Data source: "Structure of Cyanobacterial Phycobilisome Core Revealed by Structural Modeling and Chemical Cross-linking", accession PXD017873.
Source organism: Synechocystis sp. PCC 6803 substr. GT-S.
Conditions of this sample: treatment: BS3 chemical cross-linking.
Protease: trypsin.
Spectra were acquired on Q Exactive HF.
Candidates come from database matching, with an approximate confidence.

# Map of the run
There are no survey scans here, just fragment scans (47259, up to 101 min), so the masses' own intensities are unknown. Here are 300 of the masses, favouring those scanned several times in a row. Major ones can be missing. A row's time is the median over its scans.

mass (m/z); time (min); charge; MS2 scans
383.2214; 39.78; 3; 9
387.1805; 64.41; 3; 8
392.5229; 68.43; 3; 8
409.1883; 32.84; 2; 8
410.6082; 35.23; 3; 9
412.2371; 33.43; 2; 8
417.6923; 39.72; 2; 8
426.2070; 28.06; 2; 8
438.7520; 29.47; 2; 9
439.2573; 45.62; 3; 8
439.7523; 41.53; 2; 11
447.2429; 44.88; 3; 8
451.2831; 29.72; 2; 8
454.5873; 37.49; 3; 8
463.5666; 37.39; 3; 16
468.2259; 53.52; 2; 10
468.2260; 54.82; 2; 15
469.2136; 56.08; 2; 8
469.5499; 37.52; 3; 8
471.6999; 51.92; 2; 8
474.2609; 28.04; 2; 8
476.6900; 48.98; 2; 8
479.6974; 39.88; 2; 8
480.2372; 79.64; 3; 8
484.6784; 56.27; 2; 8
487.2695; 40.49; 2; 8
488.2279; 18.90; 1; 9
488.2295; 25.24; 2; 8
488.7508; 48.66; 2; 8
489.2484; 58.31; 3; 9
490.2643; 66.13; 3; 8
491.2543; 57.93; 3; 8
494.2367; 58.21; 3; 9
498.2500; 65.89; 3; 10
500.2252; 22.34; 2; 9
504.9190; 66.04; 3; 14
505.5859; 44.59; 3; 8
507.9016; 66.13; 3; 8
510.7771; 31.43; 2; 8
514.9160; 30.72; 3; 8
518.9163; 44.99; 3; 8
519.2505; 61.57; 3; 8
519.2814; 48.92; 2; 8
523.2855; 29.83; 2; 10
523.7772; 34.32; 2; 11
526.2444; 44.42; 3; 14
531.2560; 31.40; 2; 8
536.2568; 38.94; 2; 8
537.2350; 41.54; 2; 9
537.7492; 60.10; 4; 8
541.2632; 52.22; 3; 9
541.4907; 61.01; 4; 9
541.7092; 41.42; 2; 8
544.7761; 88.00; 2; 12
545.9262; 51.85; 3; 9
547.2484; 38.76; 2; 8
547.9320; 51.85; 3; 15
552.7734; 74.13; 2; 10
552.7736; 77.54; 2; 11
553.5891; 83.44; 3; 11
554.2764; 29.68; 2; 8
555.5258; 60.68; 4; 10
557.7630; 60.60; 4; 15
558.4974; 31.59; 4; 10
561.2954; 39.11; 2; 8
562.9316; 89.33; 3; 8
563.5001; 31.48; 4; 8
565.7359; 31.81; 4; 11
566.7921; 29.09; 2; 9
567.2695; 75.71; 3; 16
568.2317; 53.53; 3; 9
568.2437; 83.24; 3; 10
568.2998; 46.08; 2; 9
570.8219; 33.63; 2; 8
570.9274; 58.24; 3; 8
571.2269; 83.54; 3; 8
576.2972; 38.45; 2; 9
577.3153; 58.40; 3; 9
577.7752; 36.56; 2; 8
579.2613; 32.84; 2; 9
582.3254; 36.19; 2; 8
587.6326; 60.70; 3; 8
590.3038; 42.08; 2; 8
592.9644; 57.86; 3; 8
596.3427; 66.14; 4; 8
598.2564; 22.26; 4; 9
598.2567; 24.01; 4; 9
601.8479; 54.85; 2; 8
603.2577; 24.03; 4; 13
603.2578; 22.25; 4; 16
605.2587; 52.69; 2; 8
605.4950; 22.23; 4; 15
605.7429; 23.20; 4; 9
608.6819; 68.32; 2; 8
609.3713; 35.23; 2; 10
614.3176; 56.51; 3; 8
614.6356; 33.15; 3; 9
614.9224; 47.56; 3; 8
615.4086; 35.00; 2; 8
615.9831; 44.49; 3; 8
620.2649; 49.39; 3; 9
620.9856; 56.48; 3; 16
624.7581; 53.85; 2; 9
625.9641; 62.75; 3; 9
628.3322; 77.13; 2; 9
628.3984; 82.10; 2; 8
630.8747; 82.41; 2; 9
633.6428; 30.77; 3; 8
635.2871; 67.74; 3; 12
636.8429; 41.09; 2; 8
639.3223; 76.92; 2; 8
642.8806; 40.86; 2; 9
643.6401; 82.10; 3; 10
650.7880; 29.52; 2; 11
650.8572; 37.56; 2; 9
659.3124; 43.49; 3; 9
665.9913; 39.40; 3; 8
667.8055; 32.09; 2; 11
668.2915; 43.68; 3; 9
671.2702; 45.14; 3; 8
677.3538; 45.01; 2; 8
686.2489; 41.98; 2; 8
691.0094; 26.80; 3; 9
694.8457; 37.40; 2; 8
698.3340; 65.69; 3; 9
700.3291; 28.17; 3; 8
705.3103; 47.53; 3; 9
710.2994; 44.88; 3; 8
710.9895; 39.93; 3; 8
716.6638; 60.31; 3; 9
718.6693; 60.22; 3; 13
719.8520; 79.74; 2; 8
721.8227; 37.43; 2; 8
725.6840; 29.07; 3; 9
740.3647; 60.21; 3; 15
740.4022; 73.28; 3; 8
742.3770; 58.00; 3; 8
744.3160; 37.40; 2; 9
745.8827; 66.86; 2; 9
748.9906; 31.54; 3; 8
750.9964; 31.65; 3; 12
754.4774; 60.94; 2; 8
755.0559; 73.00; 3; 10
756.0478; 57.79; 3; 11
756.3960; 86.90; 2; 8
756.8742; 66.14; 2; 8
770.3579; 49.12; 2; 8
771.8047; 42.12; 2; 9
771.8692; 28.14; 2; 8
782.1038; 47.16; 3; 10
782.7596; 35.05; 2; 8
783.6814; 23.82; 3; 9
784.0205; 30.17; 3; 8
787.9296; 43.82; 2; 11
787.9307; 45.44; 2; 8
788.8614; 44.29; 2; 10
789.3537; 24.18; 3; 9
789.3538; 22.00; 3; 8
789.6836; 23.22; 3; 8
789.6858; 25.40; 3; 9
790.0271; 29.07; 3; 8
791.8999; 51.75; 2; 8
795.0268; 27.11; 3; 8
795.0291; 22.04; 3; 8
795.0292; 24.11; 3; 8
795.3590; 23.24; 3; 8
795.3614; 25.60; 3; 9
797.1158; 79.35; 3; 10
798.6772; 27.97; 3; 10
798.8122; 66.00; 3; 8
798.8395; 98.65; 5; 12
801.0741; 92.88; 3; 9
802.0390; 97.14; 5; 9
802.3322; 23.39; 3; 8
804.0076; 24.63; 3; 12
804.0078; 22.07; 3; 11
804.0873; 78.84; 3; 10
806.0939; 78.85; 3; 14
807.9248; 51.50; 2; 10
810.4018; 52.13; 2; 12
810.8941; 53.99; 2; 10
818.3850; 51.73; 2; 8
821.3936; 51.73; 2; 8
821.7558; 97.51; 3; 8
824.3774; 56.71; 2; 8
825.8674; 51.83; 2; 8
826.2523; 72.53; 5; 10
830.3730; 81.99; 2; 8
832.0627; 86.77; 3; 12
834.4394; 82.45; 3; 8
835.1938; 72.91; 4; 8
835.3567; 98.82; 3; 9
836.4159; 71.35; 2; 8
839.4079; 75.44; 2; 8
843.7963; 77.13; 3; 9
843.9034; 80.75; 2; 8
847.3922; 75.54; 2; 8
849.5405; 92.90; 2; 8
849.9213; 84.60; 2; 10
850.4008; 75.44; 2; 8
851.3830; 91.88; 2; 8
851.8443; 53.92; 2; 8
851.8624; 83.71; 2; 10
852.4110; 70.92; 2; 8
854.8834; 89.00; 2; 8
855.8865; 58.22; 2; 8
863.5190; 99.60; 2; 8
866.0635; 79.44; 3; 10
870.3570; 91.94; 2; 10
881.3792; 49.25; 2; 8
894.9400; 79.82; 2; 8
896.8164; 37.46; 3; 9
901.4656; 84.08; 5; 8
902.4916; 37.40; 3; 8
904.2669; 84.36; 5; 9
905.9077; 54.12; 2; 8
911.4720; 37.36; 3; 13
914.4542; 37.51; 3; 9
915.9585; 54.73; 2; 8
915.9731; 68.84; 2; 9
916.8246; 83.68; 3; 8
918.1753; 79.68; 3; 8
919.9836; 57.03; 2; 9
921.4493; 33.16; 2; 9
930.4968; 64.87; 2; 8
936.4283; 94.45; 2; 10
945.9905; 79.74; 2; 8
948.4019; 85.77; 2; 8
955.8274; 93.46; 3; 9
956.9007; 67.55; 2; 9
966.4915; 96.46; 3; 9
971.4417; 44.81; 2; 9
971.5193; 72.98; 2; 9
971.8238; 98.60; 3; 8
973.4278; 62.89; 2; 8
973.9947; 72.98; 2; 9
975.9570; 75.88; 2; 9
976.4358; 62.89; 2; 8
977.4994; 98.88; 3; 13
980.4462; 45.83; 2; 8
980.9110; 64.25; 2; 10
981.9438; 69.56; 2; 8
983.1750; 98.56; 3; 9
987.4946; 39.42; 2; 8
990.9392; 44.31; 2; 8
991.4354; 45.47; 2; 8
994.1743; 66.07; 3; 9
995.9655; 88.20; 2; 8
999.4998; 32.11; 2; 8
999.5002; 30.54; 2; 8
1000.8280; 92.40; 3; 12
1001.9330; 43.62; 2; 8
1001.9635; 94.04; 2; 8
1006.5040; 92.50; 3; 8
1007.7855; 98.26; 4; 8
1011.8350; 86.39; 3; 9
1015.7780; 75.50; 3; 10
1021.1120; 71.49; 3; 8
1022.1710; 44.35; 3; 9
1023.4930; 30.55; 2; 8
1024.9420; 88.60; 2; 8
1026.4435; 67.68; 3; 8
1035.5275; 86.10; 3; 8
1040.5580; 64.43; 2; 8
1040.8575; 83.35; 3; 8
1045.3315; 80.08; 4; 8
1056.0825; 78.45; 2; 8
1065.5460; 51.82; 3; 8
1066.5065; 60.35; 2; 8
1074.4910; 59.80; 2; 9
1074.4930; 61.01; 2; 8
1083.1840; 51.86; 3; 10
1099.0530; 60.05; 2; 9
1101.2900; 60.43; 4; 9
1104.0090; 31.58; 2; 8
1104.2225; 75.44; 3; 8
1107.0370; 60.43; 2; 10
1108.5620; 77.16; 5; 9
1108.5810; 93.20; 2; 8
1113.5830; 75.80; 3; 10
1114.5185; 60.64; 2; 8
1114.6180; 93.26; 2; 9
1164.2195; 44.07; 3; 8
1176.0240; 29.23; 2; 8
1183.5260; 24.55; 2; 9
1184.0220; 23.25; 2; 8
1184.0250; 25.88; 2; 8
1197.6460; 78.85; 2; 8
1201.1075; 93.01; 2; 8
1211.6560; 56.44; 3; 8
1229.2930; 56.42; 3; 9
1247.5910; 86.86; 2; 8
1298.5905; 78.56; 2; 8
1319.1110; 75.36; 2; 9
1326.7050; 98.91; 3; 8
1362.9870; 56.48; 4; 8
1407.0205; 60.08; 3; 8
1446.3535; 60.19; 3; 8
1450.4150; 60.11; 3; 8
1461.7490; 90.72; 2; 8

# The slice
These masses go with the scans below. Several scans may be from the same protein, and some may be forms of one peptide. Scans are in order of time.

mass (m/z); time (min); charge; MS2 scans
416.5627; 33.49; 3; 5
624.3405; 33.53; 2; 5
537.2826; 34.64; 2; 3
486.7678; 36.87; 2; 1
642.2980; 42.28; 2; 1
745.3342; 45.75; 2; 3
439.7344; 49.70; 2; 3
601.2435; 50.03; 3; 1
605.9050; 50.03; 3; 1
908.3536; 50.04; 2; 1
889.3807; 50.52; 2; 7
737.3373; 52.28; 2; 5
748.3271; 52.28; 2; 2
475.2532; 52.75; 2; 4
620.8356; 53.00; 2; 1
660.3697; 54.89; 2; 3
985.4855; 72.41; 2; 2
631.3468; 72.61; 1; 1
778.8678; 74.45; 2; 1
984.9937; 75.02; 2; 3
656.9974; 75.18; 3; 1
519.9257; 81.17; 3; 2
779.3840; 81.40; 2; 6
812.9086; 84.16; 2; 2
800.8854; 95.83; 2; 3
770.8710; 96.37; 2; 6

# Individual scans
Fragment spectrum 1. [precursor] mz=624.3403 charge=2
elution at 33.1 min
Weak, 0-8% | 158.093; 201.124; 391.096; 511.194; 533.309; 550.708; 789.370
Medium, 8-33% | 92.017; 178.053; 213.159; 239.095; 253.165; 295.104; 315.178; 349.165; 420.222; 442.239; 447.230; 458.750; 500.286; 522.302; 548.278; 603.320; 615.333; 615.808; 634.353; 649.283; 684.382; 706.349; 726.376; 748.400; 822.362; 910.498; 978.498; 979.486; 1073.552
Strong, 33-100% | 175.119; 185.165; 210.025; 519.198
Peptide: IRTEPEIAYR
Reliability: 0.99
Protein: Phycobiliprotein ApcE (apcE, Q55544)
Peak annotations:
m/z 175.119: y1
m/z 522.302: y4
m/z 748.400: y6
m/z 978.498: y8
m/z 500.286: b4
m/z 726.376: b6
m/z 910.498: b8
m/z 1073.552: b9
m/z 158.093: y1-NH3
m/z 253.165: b2-NH3
m/z 615.333: precursor-H2O(2+)

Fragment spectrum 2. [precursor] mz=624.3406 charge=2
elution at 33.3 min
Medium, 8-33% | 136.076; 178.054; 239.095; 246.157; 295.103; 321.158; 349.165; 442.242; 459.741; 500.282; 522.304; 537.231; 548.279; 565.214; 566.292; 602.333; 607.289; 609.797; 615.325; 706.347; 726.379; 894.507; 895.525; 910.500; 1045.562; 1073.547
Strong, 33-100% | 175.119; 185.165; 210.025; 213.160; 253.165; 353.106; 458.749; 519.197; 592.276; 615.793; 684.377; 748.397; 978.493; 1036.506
Same precursor as scan 1 and at about the same time. Recurring here: that scan's b4, b6, b8, y1, y4, y6 and y8.
Peptide: IRTEPEIAYR
Reliability: 0.99
Protein: Phycobiliprotein ApcE (apcE, Q55544)
Peak annotations:
m/z 175.119: y1
m/z 522.304: y4
m/z 748.397: y6
m/z 978.493: y8
m/z 500.282: b4
m/z 726.379: b6
m/z 910.500: b8
m/z 321.158: y2-NH3
m/z 253.165: b2-NH3
m/z 136.076: imm Y

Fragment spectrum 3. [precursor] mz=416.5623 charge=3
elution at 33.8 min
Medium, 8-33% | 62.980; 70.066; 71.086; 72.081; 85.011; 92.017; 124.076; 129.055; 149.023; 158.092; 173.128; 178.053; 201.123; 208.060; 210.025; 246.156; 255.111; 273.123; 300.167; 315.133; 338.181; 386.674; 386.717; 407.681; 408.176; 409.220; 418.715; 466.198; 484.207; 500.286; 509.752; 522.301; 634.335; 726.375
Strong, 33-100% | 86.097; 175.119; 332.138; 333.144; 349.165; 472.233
Same neutral mass as scan 1, at another charge. The peaks in common include scan 1's b4, b6, y1 and y4.
Peptide: IRTEPEIAYR
Reliability: 0.99
Protein: Phycobiliprotein ApcE (apcE, Q55544)
Peak annotations:
m/z 175.119: y1
m/z 338.181: y2
m/z 409.220: y3
m/z 522.301: y4
m/z 500.286: b4
m/z 726.375: b6
m/z 158.092: y1-NH3
m/z 70.066: imm P
m/z 86.097: imm L/I

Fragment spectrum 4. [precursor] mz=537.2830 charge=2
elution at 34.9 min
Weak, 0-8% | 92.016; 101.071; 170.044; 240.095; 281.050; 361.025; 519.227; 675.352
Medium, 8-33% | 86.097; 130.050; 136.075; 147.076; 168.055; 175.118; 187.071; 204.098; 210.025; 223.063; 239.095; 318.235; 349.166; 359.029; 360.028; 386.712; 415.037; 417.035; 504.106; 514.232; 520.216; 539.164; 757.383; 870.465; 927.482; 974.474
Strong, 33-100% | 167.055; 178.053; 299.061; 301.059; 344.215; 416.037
Peptide: VGSLREDIGQ
Reliability: 0.80
Next best: anything else, probability 0.20
Protein: Phycobiliprotein ApcE (apcE, Q55544), if the peptide is right
Peak annotations:
m/z 147.076: y1
m/z 204.098: y2
m/z 757.383: b7
m/z 870.465: b8
m/z 927.482: b9
m/z 130.050: y1-NH3
m/z 187.071: y2-NH3
m/z 86.097: imm L/I
m/z 101.071: imm Q

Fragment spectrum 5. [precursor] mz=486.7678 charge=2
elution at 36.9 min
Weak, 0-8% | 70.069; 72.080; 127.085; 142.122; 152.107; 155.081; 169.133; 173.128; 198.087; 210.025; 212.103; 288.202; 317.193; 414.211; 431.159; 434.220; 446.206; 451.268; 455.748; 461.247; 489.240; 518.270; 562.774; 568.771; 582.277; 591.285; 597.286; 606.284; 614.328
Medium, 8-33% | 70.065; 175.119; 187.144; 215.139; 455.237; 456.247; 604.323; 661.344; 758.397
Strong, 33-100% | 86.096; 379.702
Peptide: LTPGGLQMR
Reliability: 0.99
Protein: Phycobiliprotein ApcE (apcE, Q55544)
Peak annotations:
m/z 175.119: y1
m/z 434.220: y3
m/z 604.323: y5
m/z 661.344: y6
m/z 758.397: y7
m/z 379.702: y7(2+)
m/z 215.139: b2
m/z 187.144: a2
m/z 127.085: internal-PG-CO
m/z 155.081: internal-PG
m/z 212.103: internal-PGG
m/z 70.065: imm P
m/z 86.096: imm L/I

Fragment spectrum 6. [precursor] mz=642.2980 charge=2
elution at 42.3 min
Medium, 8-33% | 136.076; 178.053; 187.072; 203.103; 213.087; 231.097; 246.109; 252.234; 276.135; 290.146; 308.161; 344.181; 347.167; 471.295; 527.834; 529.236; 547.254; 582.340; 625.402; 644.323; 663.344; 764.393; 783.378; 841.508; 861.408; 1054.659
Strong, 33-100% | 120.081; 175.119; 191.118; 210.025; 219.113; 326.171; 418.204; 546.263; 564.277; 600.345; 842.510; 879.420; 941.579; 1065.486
Peptide: AFGEDTVPYER
Reliability: 0.99
Protein: Phycobiliprotein ApcE (apcE, Q55544)
Peak annotations:
m/z 175.119: y1
m/z 564.277: y4
m/z 663.344: y5
m/z 764.393: y6
m/z 879.420: y7
m/z 1065.486: y9
m/z 219.113: b2
m/z 276.135: b3
m/z 546.263: y4-H2O
m/z 547.254: y4-NH3
m/z 861.408: y7-H2O
m/z 191.118: a2
m/z 187.072: internal-GE
m/z 120.081: imm F
m/z 136.076: imm Y

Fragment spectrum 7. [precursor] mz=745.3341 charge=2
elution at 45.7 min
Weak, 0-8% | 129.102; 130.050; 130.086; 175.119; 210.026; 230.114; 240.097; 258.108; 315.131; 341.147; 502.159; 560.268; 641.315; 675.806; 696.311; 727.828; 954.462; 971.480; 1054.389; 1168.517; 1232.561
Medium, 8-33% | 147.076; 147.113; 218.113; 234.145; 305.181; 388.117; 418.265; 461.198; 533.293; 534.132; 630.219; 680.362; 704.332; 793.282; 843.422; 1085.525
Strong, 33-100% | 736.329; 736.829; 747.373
Peptide: QEM[Oxidation]NQYFDIASK
Reliability: 0.99
Protein: Phycobiliprotein ApcE (apcE, Q55544)
Peak annotations:
m/z 147.113: y1
m/z 234.145: y2
m/z 305.181: y3
m/z 418.265: y4
m/z 533.293: y5
m/z 680.362: y6
m/z 843.422: y7
m/z 971.480: y8
m/z 1085.525: y9
m/z 1232.561: y10
m/z 258.108: b2
m/z 129.102: y1-H2O
m/z 130.086: y1-NH3
m/z 954.462: y8-NH3
m/z 240.097: b2-H2O
m/z 341.147: b3-CH4SO
m/z 388.117: b3-NH3
m/z 502.159: b4-NH3
m/z 630.219: b5-NH3
m/z 793.282: b6-NH3
m/z 1054.389: b8-H2O
m/z 230.114: a2
m/z 736.329: precursor-H2O(2+)
m/z 736.829: precursor-H2O(2+)+i

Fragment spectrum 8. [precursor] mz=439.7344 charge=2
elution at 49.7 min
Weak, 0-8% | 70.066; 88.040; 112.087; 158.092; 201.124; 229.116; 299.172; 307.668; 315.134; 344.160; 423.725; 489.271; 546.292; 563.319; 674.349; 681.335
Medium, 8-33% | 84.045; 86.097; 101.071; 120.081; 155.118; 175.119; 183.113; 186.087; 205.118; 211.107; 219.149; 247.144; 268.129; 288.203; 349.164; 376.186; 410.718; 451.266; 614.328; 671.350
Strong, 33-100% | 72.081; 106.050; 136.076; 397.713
Peptide: FVELGQVS
Reliability: 0.99
Protein: Phycobiliprotein ApcE (apcE, Q55544)
Peak annotations:
m/z 106.050: y1
m/z 205.118: y2
m/z 247.144: b2
m/z 376.186: b3
m/z 489.271: b4
m/z 546.292: b5
m/z 674.349: b6
m/z 88.040: y1-H2O
m/z 219.149: a2
m/z 158.092: internal-GQ-CO
m/z 186.087: internal-GQ
m/z 201.124: internal-VE-CO
m/z 211.107: internal-VE-H2O
m/z 229.116: internal-VE
m/z 299.172: internal-LGQ
m/z 72.081: imm V
m/z 84.045: imm E-H2O
m/z 86.097: imm L/I
m/z 101.071: imm Q
m/z 120.081: imm F

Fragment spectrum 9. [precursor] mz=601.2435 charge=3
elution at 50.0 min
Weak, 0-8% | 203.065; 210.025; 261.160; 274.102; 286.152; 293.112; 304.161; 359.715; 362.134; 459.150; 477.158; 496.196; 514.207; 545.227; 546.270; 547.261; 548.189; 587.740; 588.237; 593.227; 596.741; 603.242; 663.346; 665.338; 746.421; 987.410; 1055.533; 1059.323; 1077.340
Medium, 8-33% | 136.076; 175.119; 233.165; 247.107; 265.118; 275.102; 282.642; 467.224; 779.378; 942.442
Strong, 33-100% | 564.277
Relative to scan 6, the neutral mass is about 518.13 Da heavier. Shared peaks include scan 6's y1, y4 and y5.
Peptide: EYSDAFGEDTVPYER, carrying an aluminium ion in place of three protons (+23.958 Da) at an undetermined site
Reliability: 0.90
Protein: Phycobiliprotein ApcE (apcE, Q55544)
Peak annotations:
m/z 175.119: y1
m/z 304.161: y2
m/z 467.224: y3
m/z 564.277: y4
m/z 282.642: y4(2+)
m/z 663.346: y5
m/z 545.227: y9(2+)
m/z 293.112: b2
m/z 286.152: y2-H2O
m/z 546.270: y4-H2O
m/z 275.102: b2-H2O
m/z 362.134: b3-H2O
m/z 477.158: b4-H2O
m/z 265.118: a2
m/z 203.065: internal-SD
m/z 274.102: internal-SDA
m/z 136.076: imm Y

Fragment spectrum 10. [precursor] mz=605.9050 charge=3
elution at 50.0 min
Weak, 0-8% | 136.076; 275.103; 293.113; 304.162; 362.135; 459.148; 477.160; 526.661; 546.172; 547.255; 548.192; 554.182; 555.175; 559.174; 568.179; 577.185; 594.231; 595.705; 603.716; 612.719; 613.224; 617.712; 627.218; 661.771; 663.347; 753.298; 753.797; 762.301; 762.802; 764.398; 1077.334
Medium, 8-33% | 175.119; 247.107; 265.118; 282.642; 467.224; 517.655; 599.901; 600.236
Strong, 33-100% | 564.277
Relative to scan 9, the neutral mass is about 13.98 Da heavier. Recurring here: that scan's b2, y1, y2, y3, y4, y4(2+) and y5.
Peptide: EYSDAFGEDTVPYER with a calcium ion in place of two protons (+37.947 Da) (unlocalised)
Reliability: 0.90
Protein: Phycobiliprotein ApcE (apcE, Q55544)
Peak annotations:
m/z 175.119: y1
m/z 304.162: y2
m/z 467.224: y3
m/z 564.277: y4
m/z 282.642: y4(2+)
m/z 663.347: y5
m/z 764.398: y6
m/z 762.301: y13(2+)
m/z 293.113: b2
m/z 547.255: y4-NH3
m/z 753.298: y13-H2O(2+)
m/z 275.103: b2-H2O
m/z 362.135: b3-H2O
m/z 477.160: b4-H2O
m/z 265.118: a2
m/z 599.901: precursor-H2O(3+)
m/z 600.236: precursor-NH3(3+)
m/z 136.076: imm Y
m/z 753.797: y13-H2O(2+)+i
m/z 762.802: y13(2+)+i

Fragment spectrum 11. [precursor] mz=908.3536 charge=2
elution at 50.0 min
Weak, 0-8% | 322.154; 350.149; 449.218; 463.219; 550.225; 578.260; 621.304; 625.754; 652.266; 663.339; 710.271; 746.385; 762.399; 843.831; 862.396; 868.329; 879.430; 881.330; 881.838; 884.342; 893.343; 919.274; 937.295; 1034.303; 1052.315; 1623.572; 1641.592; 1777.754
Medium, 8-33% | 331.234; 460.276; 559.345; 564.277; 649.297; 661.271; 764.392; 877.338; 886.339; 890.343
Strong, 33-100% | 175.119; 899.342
Peptide: no reliable match

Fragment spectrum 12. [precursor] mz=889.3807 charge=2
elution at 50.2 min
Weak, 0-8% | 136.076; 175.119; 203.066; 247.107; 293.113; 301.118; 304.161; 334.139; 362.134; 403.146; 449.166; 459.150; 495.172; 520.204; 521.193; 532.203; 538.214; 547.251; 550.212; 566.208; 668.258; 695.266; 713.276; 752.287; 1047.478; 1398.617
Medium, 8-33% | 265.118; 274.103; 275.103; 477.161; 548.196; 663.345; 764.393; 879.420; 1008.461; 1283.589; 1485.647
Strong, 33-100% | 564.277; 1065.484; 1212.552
Relative to scan 9, the neutral mass is about 23.96 Da lighter. Shared peaks include scan 9's b2, y1, y2, y4 and y5.
Peptide: EYSDAFGEDTVPYER
Reliability: 0.99
Protein: Phycobiliprotein ApcE (apcE, Q55544)
Peak annotations:
m/z 175.119: y1
m/z 304.161: y2
m/z 564.277: y4
m/z 663.345: y5
m/z 764.393: y6
m/z 879.420: y7
m/z 1008.461: y8
m/z 1065.484: y9
m/z 1212.552: y10
m/z 1283.589: y11
m/z 1398.617: y12
m/z 1485.647: y13
m/z 293.113: b2
m/z 495.172: b4
m/z 566.208: b5
m/z 713.276: b6
m/z 547.251: y4-NH3
m/z 1047.478: y9-H2O
m/z 275.103: b2-H2O
m/z 362.134: b3-H2O
m/z 477.161: b4-H2O
m/z 548.196: b5-H2O
m/z 695.266: b6-H2O
m/z 752.287: b7-H2O
m/z 265.118: a2
m/z 538.214: a5
m/z 203.066: internal-SD
m/z 274.103: internal-SDA
m/z 334.139: internal-DAF
m/z 403.146: internal-GEDT
m/z 449.166: internal-FGED
m/z 136.076: imm Y

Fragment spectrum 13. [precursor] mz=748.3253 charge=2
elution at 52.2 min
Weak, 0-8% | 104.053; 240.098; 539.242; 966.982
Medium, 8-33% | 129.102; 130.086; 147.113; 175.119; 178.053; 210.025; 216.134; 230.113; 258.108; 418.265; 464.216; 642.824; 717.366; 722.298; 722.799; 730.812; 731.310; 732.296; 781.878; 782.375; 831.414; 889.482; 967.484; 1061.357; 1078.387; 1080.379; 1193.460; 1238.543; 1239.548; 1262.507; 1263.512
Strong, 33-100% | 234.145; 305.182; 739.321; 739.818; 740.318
Peptide: QEMNQYFDIASK with a sodium ion in place of a proton (+21.982 Da) (unlocalised)
Reliability: 0.40
Next best: anything else, probability 0.60
Protein: Phycobiliprotein ApcE (apcE, Q55544), if the peptide is right
Peak annotations:
m/z 147.113: y1
m/z 234.145: y2
m/z 305.182: y3
m/z 418.265: y4
m/z 1238.543: y10
m/z 258.108: b2
m/z 1078.387: b8
m/z 1262.507: b10
m/z 129.102: y1-H2O
m/z 130.086: y1-NH3
m/z 216.134: y2-H2O
m/z 240.098: b2-H2O
m/z 1061.357: b8-NH3
m/z 230.113: a2
m/z 739.321: precursor-H2O(2+)
m/z 739.818: precursor-NH3(2+)
m/z 104.053: imm M
m/z 740.318: precursor-NH3(2+)+i
m/z 1239.548: y10+i
m/z 1263.512: b10+i

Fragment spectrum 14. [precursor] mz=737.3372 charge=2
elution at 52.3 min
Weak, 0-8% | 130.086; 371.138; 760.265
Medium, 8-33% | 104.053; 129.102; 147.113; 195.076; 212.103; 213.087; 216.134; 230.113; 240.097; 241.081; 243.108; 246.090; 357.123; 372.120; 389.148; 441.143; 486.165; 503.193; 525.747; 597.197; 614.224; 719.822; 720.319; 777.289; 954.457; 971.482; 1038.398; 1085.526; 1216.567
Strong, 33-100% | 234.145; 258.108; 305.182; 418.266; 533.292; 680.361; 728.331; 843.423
Compared with scan 7, this peptide measures about 15.99 Da lighter. The peaks in common include that scan's y2, y3, y4, y5, y6, y7, y8 and y9. Shifted by that mass: that scan's y10 to 1216.567.
Peptide: QEMNQYFDIASK
Reliability: 0.99
Protein: Phycobiliprotein ApcE (apcE, Q55544)
Peak annotations:
m/z 147.113: y1
m/z 234.145: y2
m/z 305.182: y3
m/z 418.266: y4
m/z 533.292: y5
m/z 680.361: y6
m/z 843.423: y7
m/z 971.482: y8
m/z 1085.526: y9
m/z 1216.567: y10
m/z 258.108: b2
m/z 389.148: b3
m/z 503.193: b4
m/z 129.102: y1-H2O
m/z 130.086: y1-NH3
m/z 216.134: y2-H2O
m/z 954.457: y8-NH3
m/z 240.097: b2-H2O
m/z 241.081: b2-NH3
m/z 371.138: b3-H2O
m/z 372.120: b3-NH3
m/z 486.165: b4-NH3
m/z 614.224: b5-NH3
m/z 777.289: b6-NH3
m/z 1038.398: b8-H2O
m/z 230.113: a2
m/z 728.331: precursor-H2O(2+)
m/z 243.108: internal-NQ
m/z 246.090: internal-MN
m/z 104.053: imm M

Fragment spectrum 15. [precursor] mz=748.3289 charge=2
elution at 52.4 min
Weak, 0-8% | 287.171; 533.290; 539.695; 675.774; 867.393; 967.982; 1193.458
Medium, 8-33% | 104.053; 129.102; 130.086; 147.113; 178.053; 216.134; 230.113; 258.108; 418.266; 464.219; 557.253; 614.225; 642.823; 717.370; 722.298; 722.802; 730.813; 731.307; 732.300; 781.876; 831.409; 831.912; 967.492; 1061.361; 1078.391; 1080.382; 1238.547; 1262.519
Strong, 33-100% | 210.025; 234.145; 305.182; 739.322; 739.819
Peptide: QEMNQYFDIASK with a sodium ion in place of a proton (+21.982 Da) (unlocalised)
Reliability: 0.40
Next best: anything else, probability 0.60
Protein: Phycobiliprotein ApcE (apcE, Q55544), if the peptide is right
Peak annotations:
m/z 147.113: y1
m/z 234.145: y2
m/z 305.182: y3
m/z 418.266: y4
m/z 1238.547: y10
m/z 258.108: b2
m/z 1078.391: b8
m/z 1262.519: b10
m/z 129.102: y1-H2O
m/z 130.086: y1-NH3
m/z 216.134: y2-H2O
m/z 287.171: y3-H2O
m/z 614.225: b5-NH3
m/z 1061.361: b8-NH3
m/z 230.113: a2
m/z 739.322: precursor-H2O(2+)
m/z 739.819: precursor-NH3(2+)
m/z 104.053: imm M

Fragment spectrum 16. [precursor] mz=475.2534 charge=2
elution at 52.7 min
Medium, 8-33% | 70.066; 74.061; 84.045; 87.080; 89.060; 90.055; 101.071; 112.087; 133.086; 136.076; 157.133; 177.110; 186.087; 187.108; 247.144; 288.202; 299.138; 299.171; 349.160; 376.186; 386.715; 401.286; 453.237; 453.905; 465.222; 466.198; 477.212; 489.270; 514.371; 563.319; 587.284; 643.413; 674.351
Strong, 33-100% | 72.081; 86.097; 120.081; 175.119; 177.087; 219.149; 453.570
Against scan 8, the neutral mass is about 71.04 Da heavier. Recurring here: that scan's b2, b3, b4 and b6. Shifted by that mass: scan 8's y1 to 177.087 (y2 here).
Peptide: FVELGQVSA
Reliability: 0.99
Protein: Phycobiliprotein ApcE (apcE, Q55544)
Peak annotations:
m/z 90.055: y1
m/z 177.087: y2
m/z 247.144: b2
m/z 376.186: b3
m/z 489.270: b4
m/z 674.351: b6
m/z 219.149: a2
m/z 186.087: internal-GQ
m/z 187.108: internal-VS
m/z 299.171: internal-LGQ
m/z 72.081: imm V
m/z 84.045: imm E-H2O
m/z 86.097: imm L/I
m/z 101.071: imm Q
m/z 120.081: imm F

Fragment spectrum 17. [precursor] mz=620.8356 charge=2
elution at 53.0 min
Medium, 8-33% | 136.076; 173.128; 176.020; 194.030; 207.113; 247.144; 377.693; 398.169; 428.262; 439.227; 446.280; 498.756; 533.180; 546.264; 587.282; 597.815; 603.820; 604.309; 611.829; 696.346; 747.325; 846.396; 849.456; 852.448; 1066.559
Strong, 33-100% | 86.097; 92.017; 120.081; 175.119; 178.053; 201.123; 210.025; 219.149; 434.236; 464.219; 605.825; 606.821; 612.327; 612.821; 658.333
Peptide: FVELGQVSAIR, carrying a sodium ion in place of a proton (+21.982 Da) at an undetermined site
Reliability: 0.90
Protein: Phycobiliprotein ApcE (apcE, Q55544)
Peak annotations:
m/z 175.119: y1
m/z 446.280: y4
m/z 247.144: b2
m/z 398.169: b3
m/z 696.346: b6
m/z 1066.559: b10
m/z 428.262: y4-H2O
m/z 219.149: a2
m/z 611.829: precursor-H2O(2+)
m/z 612.327: precursor-NH3(2+)
m/z 86.097: imm L/I
m/z 120.081: imm F

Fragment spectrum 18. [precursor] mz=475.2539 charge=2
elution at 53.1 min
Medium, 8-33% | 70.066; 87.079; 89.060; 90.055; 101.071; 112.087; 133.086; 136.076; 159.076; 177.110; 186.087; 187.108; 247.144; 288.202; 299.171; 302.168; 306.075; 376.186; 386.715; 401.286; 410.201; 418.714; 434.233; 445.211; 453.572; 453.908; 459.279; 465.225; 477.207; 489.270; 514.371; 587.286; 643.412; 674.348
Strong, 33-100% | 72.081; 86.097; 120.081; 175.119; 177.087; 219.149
The same precursor as scan 16 and at about the same time. The peaks in common include that scan's b2, b3, b4, b6, y1 and y2.
Peptide: FVELGQVSA
Reliability: 0.99
Protein: Phycobiliprotein ApcE (apcE, Q55544)
Peak annotations:
m/z 90.055: y1
m/z 177.087: y2
m/z 247.144: b2
m/z 376.186: b3
m/z 489.270: b4
m/z 674.348: b6
m/z 159.076: y2-H2O
m/z 219.149: a2
m/z 186.087: internal-GQ
m/z 187.108: internal-VS
m/z 299.171: internal-LGQ
m/z 72.081: imm V
m/z 86.097: imm L/I
m/z 101.071: imm Q
m/z 120.081: imm F

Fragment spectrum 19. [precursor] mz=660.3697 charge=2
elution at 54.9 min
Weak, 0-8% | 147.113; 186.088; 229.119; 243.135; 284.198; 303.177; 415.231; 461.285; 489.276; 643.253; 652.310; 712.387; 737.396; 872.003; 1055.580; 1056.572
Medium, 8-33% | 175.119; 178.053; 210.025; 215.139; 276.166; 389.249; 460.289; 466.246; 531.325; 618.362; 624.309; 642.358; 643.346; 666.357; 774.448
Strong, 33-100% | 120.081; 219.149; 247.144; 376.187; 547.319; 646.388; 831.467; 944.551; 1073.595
Compared with scan 18, this peptide measures about 370.23 Da heavier. Recurring here: scan 18's b2 and b3. Moved by the same mass: scan 18's y1 to 460.289 (y4 here), y2 to 547.319 (y5 here).
Peptide: FVELGQVSAIRT
Reliability: 0.99
Protein: Phycobiliprotein ApcE (apcE, Q55544)
Peak annotations:
m/z 276.166: y2
m/z 389.249: y3
m/z 460.289: y4
m/z 547.319: y5
m/z 646.388: y6
m/z 774.448: y7
m/z 831.467: y8
m/z 944.551: y9
m/z 1073.595: y10
m/z 247.144: b2
m/z 376.187: b3
m/z 1055.580: y10-H2O
m/z 1056.572: y10-NH3
m/z 219.149: a2
m/z 186.088: internal-GQ
m/z 215.139: internal-EL-CO
m/z 229.119: internal-VE
m/z 243.135: internal-EL
m/z 120.081: imm F

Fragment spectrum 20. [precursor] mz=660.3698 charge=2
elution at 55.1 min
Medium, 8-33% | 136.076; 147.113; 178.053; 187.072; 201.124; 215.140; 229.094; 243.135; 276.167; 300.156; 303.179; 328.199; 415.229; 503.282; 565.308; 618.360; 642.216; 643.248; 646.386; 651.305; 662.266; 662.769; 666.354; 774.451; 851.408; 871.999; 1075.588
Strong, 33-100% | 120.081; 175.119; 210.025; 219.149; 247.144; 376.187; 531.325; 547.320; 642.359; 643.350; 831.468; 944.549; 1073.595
The same precursor as scan 19 and at about the same time. Shared peaks include scan 19's b3, y2, y5, y6, y7, y8, y9 and y10.
Peptide: FVELGQVSAIRT
Reliability: 0.99
Protein: Phycobiliprotein ApcE (apcE, Q55544)
Peak annotations:
m/z 276.167: y2
m/z 547.320: y5
m/z 646.386: y6
m/z 774.451: y7
m/z 831.468: y8
m/z 944.549: y9
m/z 1073.595: y10
m/z 247.144: b2
m/z 376.187: b3
m/z 219.149: a2
m/z 215.140: internal-EL-CO
m/z 243.135: internal-EL
m/z 300.156: internal-ELG
m/z 120.081: imm F

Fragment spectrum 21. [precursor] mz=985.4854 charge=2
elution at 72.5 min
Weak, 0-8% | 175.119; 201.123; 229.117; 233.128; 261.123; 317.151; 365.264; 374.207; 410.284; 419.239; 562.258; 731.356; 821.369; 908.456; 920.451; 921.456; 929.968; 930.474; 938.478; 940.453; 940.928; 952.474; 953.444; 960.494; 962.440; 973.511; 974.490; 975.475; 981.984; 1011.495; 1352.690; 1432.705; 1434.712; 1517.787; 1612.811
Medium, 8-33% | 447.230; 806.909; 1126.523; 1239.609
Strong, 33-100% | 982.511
Peptide: DLEPYIIN[Deamidated]SEFTALESK
Reliability: 0.90
Protein: Phycobiliprotein ApcE (apcE, Q55544)
Peak annotations:
m/z 1011.495: y9
m/z 1126.523: y10
m/z 1239.609: y11
m/z 1352.690: y12
m/z 1612.811: y14
m/z 806.909: y14(2+)
m/z 229.117: b2
m/z 731.356: b6
m/z 201.123: a2
m/z 374.207: internal-PYI

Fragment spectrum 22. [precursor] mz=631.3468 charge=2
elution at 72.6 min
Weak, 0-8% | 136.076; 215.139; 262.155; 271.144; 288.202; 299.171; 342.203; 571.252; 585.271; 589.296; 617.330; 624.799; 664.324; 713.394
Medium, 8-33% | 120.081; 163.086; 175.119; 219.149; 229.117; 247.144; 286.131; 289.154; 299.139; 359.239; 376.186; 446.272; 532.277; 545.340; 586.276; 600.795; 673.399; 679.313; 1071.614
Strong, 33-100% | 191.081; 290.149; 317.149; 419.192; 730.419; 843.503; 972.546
Relative to scan 17, this peptide measures about 21.02 Da heavier. Recurring here: scan 17's y1 and y4. Moved by the same mass: scan 17's b3 to 419.192.
Peptide: [Carbamyl]-FVELGQVSAIR
Reliability: 0.90
Protein: Phycobiliprotein ApcE (apcE, Q55544)
Peak annotations:
m/z 175.119: y1
m/z 288.202: y2
m/z 359.239: y3
m/z 446.272: y4
m/z 545.340: y5
m/z 673.399: y6
m/z 730.419: y7
m/z 843.503: y8
m/z 972.546: y9
m/z 1071.614: y10
m/z 191.081: b1
m/z 290.149: b2
m/z 419.192: b3
m/z 532.277: b4
m/z 589.296: b5
m/z 713.394: y7-NH3
m/z 163.086: a1
m/z 262.155: a2
m/z 229.117: internal-VE
m/z 299.171: internal-LGQ
m/z 342.203: internal-VEL
m/z 120.081: imm F

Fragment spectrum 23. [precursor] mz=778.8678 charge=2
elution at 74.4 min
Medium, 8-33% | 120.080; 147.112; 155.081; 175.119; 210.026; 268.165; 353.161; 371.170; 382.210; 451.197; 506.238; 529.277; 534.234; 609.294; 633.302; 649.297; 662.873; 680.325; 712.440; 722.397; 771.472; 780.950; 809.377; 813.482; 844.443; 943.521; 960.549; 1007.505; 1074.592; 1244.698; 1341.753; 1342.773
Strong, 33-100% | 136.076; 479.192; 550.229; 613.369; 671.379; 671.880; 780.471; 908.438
Peptide: [Gln->pyro-Glu]-QGFYAVVEAM[Oxidation]IDSK
Reliability: 0.99
Protein: Phycobiliprotein ApcE (apcE, Q55544)
Peak annotations:
m/z 147.112: y1
m/z 609.294: y5
m/z 680.325: y6
m/z 809.377: y7
m/z 908.438: y8
m/z 1007.505: y9
m/z 479.192: b4
m/z 550.229: b5
m/z 649.297: b6
m/z 844.443: y8-CH4SO
m/z 451.197: a4
m/z 120.080: imm F
m/z 136.076: imm Y
Probable co-eluting peptide: LTPGLNFTVPILDR [z=2] - y1 175.119, y5 613.369, y7 813.482, b9 943.521, y8 960.549, y9 1074.592, y11 1244.698, y12 1341.753

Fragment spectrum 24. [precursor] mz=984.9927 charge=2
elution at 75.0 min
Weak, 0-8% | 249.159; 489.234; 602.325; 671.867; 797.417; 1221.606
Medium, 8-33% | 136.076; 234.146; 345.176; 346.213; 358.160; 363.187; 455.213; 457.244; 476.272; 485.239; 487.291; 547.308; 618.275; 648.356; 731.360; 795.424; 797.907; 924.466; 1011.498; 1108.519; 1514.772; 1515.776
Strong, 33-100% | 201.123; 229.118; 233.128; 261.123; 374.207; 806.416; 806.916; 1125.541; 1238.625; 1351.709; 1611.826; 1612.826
Against scan 21, the neutral mass is about 0.99 Da lighter. Recurring here: that scan's b2, b6 and y9. Shifted by that mass, divided by the ion's charge: that scan's y10 to 1125.541, y11 to 1238.625, y12 to 1351.709, y14 to 1611.826, y14(2+) to 806.416.
Peptide: DLEPYIINSEFTALESK
Reliability: 0.99
Protein: Phycobiliprotein ApcE (apcE, Q55544)
Peak annotations:
m/z 234.146: y2
m/z 363.187: y3
m/z 476.272: y4
m/z 547.308: y5
m/z 648.356: y6
m/z 795.424: y7
m/z 924.466: y8
m/z 1011.498: y9
m/z 1125.541: y10
m/z 1238.625: y11
m/z 1351.709: y12
m/z 1514.772: y13
m/z 1611.826: y14
m/z 806.416: y14(2+)
m/z 229.118: b2
m/z 358.160: b3
m/z 455.213: b4
m/z 618.275: b5
m/z 731.360: b6
m/z 345.176: y3-H2O
m/z 1108.519: y10-NH3
m/z 1221.606: y11-NH3
m/z 797.417: y14-H2O(2+)
m/z 797.907: y14-NH3(2+)
m/z 201.123: a2
m/z 233.128: internal-PY-CO
m/z 261.123: internal-PY
m/z 374.207: internal-PYI
m/z 487.291: internal-PYII
m/z 136.076: imm Y
m/z 806.916: y14(2+)+i
m/z 1515.776: y13+i
m/z 1612.826: y14+i

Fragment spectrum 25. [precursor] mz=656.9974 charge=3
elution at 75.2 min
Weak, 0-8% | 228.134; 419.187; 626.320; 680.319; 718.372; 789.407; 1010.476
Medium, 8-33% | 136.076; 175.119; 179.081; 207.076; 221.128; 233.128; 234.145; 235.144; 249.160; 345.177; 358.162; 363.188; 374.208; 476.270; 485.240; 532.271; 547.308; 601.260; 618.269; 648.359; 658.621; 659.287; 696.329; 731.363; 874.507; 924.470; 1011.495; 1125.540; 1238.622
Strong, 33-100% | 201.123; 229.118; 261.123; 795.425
The same neutral mass as scan 24, at another charge and at about the same time. Recurring here: scan 24's y4, y5, y6, y7, y8, y9, y10 and y11.
Peptide: DLEPYIINSEFTALESK
Reliability: 0.99
Protein: Phycobiliprotein ApcE (apcE, Q55544)
Peak annotations:
m/z 234.145: y2
m/z 363.188: y3
m/z 476.270: y4
m/z 547.308: y5
m/z 648.359: y6
m/z 795.425: y7
m/z 924.470: y8
m/z 1011.495: y9
m/z 1125.540: y10
m/z 1238.622: y11
m/z 229.118: b2
m/z 358.162: b3
m/z 618.269: b5
m/z 731.363: b6
m/z 345.177: y3-H2O
m/z 201.123: a2
m/z 228.134: internal-IN
m/z 233.128: internal-PY-CO
m/z 261.123: internal-PY
m/z 374.208: internal-PYI
m/z 136.076: imm Y

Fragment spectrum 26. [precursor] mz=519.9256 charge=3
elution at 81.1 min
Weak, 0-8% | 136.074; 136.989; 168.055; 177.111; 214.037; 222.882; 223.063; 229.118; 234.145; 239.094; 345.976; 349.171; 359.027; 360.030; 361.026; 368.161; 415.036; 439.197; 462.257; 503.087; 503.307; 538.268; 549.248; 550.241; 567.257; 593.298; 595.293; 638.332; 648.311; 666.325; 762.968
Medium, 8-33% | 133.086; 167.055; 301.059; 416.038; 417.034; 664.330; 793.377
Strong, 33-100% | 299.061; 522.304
Peptide: QGFYAVVEAMIDSK
Reliability: 0.99
Protein: Phycobiliprotein ApcE (apcE, Q55544)
Peak annotations:
m/z 234.145: y2
m/z 349.171: y3
m/z 462.257: y4
m/z 593.298: y5
m/z 664.330: y6
m/z 793.377: y7
m/z 567.257: b5
m/z 666.325: b6
m/z 549.248: b5-H2O
m/z 648.311: b6-H2O
m/z 638.332: a6
m/z 136.074: imm Y

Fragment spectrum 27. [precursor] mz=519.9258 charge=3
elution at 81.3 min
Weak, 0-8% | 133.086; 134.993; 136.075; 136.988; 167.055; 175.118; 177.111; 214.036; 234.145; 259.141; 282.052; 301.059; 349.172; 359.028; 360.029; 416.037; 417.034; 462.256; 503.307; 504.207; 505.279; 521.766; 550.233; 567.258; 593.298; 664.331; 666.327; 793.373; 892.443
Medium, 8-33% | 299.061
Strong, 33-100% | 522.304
The same precursor as scan 26 and at about the same time. The peaks in common include scan 26's b5, b6, y2, y3, y4, y5, y6 and y7.
Peptide: QGFYAVVEAMIDSK
Reliability: 0.99
Protein: Phycobiliprotein ApcE (apcE, Q55544)
Peak annotations:
m/z 234.145: y2
m/z 349.172: y3
m/z 462.256: y4
m/z 593.298: y5
m/z 664.331: y6
m/z 793.373: y7
m/z 892.443: y8
m/z 567.258: b5
m/z 666.327: b6
m/z 550.233: b5-NH3
m/z 136.075: imm Y

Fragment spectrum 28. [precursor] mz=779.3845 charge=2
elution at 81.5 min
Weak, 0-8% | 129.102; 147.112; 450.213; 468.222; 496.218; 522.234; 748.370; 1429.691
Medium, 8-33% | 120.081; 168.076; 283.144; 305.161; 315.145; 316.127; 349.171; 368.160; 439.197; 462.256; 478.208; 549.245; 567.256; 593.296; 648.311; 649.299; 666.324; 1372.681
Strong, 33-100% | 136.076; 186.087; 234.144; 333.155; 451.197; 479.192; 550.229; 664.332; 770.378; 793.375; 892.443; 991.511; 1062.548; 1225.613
The same neutral mass as scan 26, at another charge and at about the same time. The peaks in common include that scan's b5, b6, y2, y3, y4, y5, y6 and y7.
Peptide: QGFYAVVEAMIDSK
Reliability: 0.99
Protein: Phycobiliprotein ApcE (apcE, Q55544)
Peak annotations:
m/z 147.112: y1
m/z 234.144: y2
m/z 349.171: y3
m/z 462.256: y4
m/z 593.296: y5
m/z 664.332: y6
m/z 793.375: y7
m/z 892.443: y8
m/z 991.511: y9
m/z 1062.548: y10
m/z 1225.613: y11
m/z 1372.681: y12
m/z 1429.691: y13
m/z 186.087: b2
m/z 333.155: b3
m/z 496.218: b4
m/z 567.256: b5
m/z 666.324: b6
m/z 129.102: y1-H2O
m/z 168.076: b2-H2O
m/z 315.145: b3-H2O
m/z 316.127: b3-NH3
m/z 478.208: b4-H2O
m/z 479.192: b4-NH3
m/z 549.245: b5-H2O
m/z 550.229: b5-NH3
m/z 648.311: b6-H2O
m/z 649.299: b6-NH3
m/z 748.370: b7-NH3
m/z 305.161: a3
m/z 468.222: a4
m/z 770.378: precursor-H2O(2+)
m/z 368.160: internal-GFY
m/z 439.197: internal-GFYA
m/z 120.081: imm F
m/z 136.076: imm Y

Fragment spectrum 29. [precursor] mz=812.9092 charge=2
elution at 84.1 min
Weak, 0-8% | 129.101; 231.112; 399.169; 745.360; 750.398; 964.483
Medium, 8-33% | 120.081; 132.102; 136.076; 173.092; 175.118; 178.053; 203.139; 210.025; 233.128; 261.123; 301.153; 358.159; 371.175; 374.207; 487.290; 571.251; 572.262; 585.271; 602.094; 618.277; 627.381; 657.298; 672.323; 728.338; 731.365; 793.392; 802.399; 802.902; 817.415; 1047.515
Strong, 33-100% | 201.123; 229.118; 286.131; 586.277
Compared with scan 25, this peptide measures about 344.17 Da lighter. Shared peaks include that scan's b2, b3, b5 and b6. Moved by the same mass: scan 25's y4 to 132.102 (y1 here), y5 to 203.139 (y2 here).
Peptide: DLEPYIINSEFTAL
Reliability: 0.90
Protein: Phycobiliprotein ApcE (apcE, Q55544)
Peak annotations:
m/z 132.102: y1
m/z 203.139: y2
m/z 229.118: b2
m/z 358.159: b3
m/z 618.277: b5
m/z 731.365: b6
m/z 201.123: a2
m/z 374.207: internal-PYI
m/z 487.290: internal-PYII
m/z 120.081: imm F
m/z 136.076: imm Y

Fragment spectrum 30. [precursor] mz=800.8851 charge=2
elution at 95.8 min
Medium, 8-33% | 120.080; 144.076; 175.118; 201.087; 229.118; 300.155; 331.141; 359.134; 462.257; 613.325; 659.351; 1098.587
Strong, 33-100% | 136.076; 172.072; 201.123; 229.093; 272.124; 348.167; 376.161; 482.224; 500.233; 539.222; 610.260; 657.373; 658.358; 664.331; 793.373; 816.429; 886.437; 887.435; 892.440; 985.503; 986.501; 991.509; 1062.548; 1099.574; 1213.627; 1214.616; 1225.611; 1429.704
Relative to scan 27, the neutral mass is about 43.00 Da heavier. Recurring here: scan 27's y4, y6, y7 and y8. Shifted by that mass: that scan's b5 to 610.260.
Peptide: [Carbamyl]-QGFYAVVEAMIDSK
Reliability: 0.90
Protein: Phycobiliprotein ApcE (apcE, Q55544)
Peak annotations:
m/z 462.257: y4
m/z 664.331: y6
m/z 793.373: y7
m/z 892.440: y8
m/z 991.509: y9
m/z 1062.548: y10
m/z 1225.611: y11
m/z 1429.704: y13
m/z 172.072: b1
m/z 229.093: b2
m/z 376.161: b3
m/z 539.222: b4
m/z 610.260: b5
m/z 359.134: b3-NH3
m/z 144.076: a1
m/z 348.167: a3
m/z 201.087: internal-EA
m/z 201.123: internal-VE-CO
m/z 229.118: internal-VE
m/z 300.155: internal-VEA
m/z 120.080: imm F
m/z 136.076: imm Y

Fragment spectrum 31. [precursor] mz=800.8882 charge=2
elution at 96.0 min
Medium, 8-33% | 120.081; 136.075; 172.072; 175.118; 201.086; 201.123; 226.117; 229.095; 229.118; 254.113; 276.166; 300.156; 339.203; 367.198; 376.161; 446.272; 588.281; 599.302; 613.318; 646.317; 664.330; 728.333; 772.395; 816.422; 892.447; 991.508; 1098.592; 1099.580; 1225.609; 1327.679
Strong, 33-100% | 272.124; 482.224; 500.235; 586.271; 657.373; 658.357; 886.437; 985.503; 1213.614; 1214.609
Peptide: [Carbamyl]-QGFYAVVEAMIDSK
Reliability: 0.40
Next best: anything else, probability 0.60
Protein: Phycobiliprotein ApcE (apcE, Q55544), if the peptide is right
Peak annotations:
m/z 664.330: y6
m/z 892.447: y8
m/z 991.508: y9
m/z 1225.609: y11
m/z 613.318: y11(2+)
m/z 172.072: b1
m/z 229.095: b2
m/z 376.161: b3
m/z 646.317: y6-H2O
m/z 120.081: imm F
m/z 136.075: imm Y

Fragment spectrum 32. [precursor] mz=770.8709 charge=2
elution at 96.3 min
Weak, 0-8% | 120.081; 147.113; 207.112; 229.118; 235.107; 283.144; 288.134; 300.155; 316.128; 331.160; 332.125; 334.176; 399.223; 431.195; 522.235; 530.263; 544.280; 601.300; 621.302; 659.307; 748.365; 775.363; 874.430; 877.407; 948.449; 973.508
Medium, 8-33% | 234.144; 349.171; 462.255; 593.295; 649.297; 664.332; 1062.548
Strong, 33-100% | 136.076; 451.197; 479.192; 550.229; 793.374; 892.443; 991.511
Relative to scan 23, the neutral mass is about 15.99 Da lighter. Shared peaks include that scan's b4, b5, b6 and y1. Moved by the same mass: that scan's y5 to 593.295, y6 to 664.332, y7 to 793.374, y8 to 892.443, y9 to 991.511.
Peptide: [Gln->pyro-Glu]-QGFYAVVEAMIDSK
Reliability: 0.99
Protein: Phycobiliprotein ApcE (apcE, Q55544)
Peak annotations:
m/z 147.113: y1
m/z 234.144: y2
m/z 349.171: y3
m/z 462.255: y4
m/z 593.295: y5
m/z 664.332: y6
m/z 793.374: y7
m/z 892.443: y8
m/z 991.511: y9
m/z 1062.548: y10
m/z 316.128: b3
m/z 479.192: b4
m/z 550.229: b5
m/z 649.297: b6
m/z 748.365: b7
m/z 877.407: b8
m/z 948.449: b9
m/z 331.160: y3-H2O
m/z 775.363: y7-H2O
m/z 874.430: y8-H2O
m/z 973.508: y9-H2O
m/z 288.134: a3
m/z 451.197: a4
m/z 522.235: a5
m/z 621.302: a6
m/z 207.112: internal-YA-CO
m/z 229.118: internal-VE
m/z 235.107: internal-YA
m/z 300.155: internal-VEA
m/z 332.125: internal-EAM
m/z 334.176: internal-YAV
m/z 399.223: internal-AVVE
m/z 431.195: internal-VEAM
m/z 120.081: imm F
m/z 136.076: imm Y

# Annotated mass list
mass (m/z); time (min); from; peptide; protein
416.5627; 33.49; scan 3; IRTEPEIAYR; apcE
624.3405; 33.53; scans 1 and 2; IRTEPEIAYR; apcE
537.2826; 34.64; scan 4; VGSLREDIGQ (uncertain); apcE, if the peptide is right
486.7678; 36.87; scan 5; LTPGGLQMR; apcE
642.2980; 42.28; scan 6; AFGEDTVPYER; apcE
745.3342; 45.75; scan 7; QEM[Oxidation]NQYFDIASK; apcE
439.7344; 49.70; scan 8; FVELGQVS; apcE
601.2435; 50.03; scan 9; EYSDAFGEDTVPYER + an aluminium ion in place of three protons (+23.958 Da) (site open); apcE
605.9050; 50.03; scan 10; EYSDAFGEDTVPYER with a calcium ion in place of two protons (+37.947 Da) (unlocalised); apcE
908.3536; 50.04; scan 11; unassigned; -
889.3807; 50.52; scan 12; EYSDAFGEDTVPYER; apcE
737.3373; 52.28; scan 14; QEMNQYFDIASK; apcE
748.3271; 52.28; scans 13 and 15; QEMNQYFDIASK + a sodium ion in place of a proton (+21.982 Da) (site open) (only a guess); apcE, if the peptide is right
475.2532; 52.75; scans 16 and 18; FVELGQVSA; apcE
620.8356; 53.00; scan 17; FVELGQVSAIR with a sodium ion in place of a proton (+21.982 Da) (unlocalised); apcE
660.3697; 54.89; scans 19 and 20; FVELGQVSAIRT; apcE
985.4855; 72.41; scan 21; DLEPYIIN[Deamidated]SEFTALESK; apcE
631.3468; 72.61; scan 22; [Carbamyl]-FVELGQVSAIR; apcE
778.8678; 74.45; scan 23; [Gln->pyro-Glu]-QGFYAVVEAM[Oxidation]IDSK; apcE
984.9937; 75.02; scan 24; DLEPYIINSEFTALESK; apcE
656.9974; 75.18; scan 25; DLEPYIINSEFTALESK; apcE
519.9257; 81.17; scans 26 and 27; QGFYAVVEAMIDSK; apcE
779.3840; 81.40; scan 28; QGFYAVVEAMIDSK; apcE
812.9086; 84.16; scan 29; DLEPYIINSEFTAL; apcE
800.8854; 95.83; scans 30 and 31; [Carbamyl]-QGFYAVVEAMIDSK; apcE
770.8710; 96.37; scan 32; [Gln->pyro-Glu]-QGFYAVVEAMIDSK; apcE

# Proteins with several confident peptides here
- Scans 1, 2, 3, 5, 6, 7, 8, 9, 10, 12, 14, 16, 17, 18, 19, 20, 21, 22, 23, 24, 25, 26, 27, 28, 29, 30 and 32: 12 peptides of Phycobiliprotein ApcE (apcE, Q55544). These scans cover residues 618-658, 660-668, 691-709 and 750-766 of its 896 residues. Scans 4, 13, 15 and 31 may belong here too.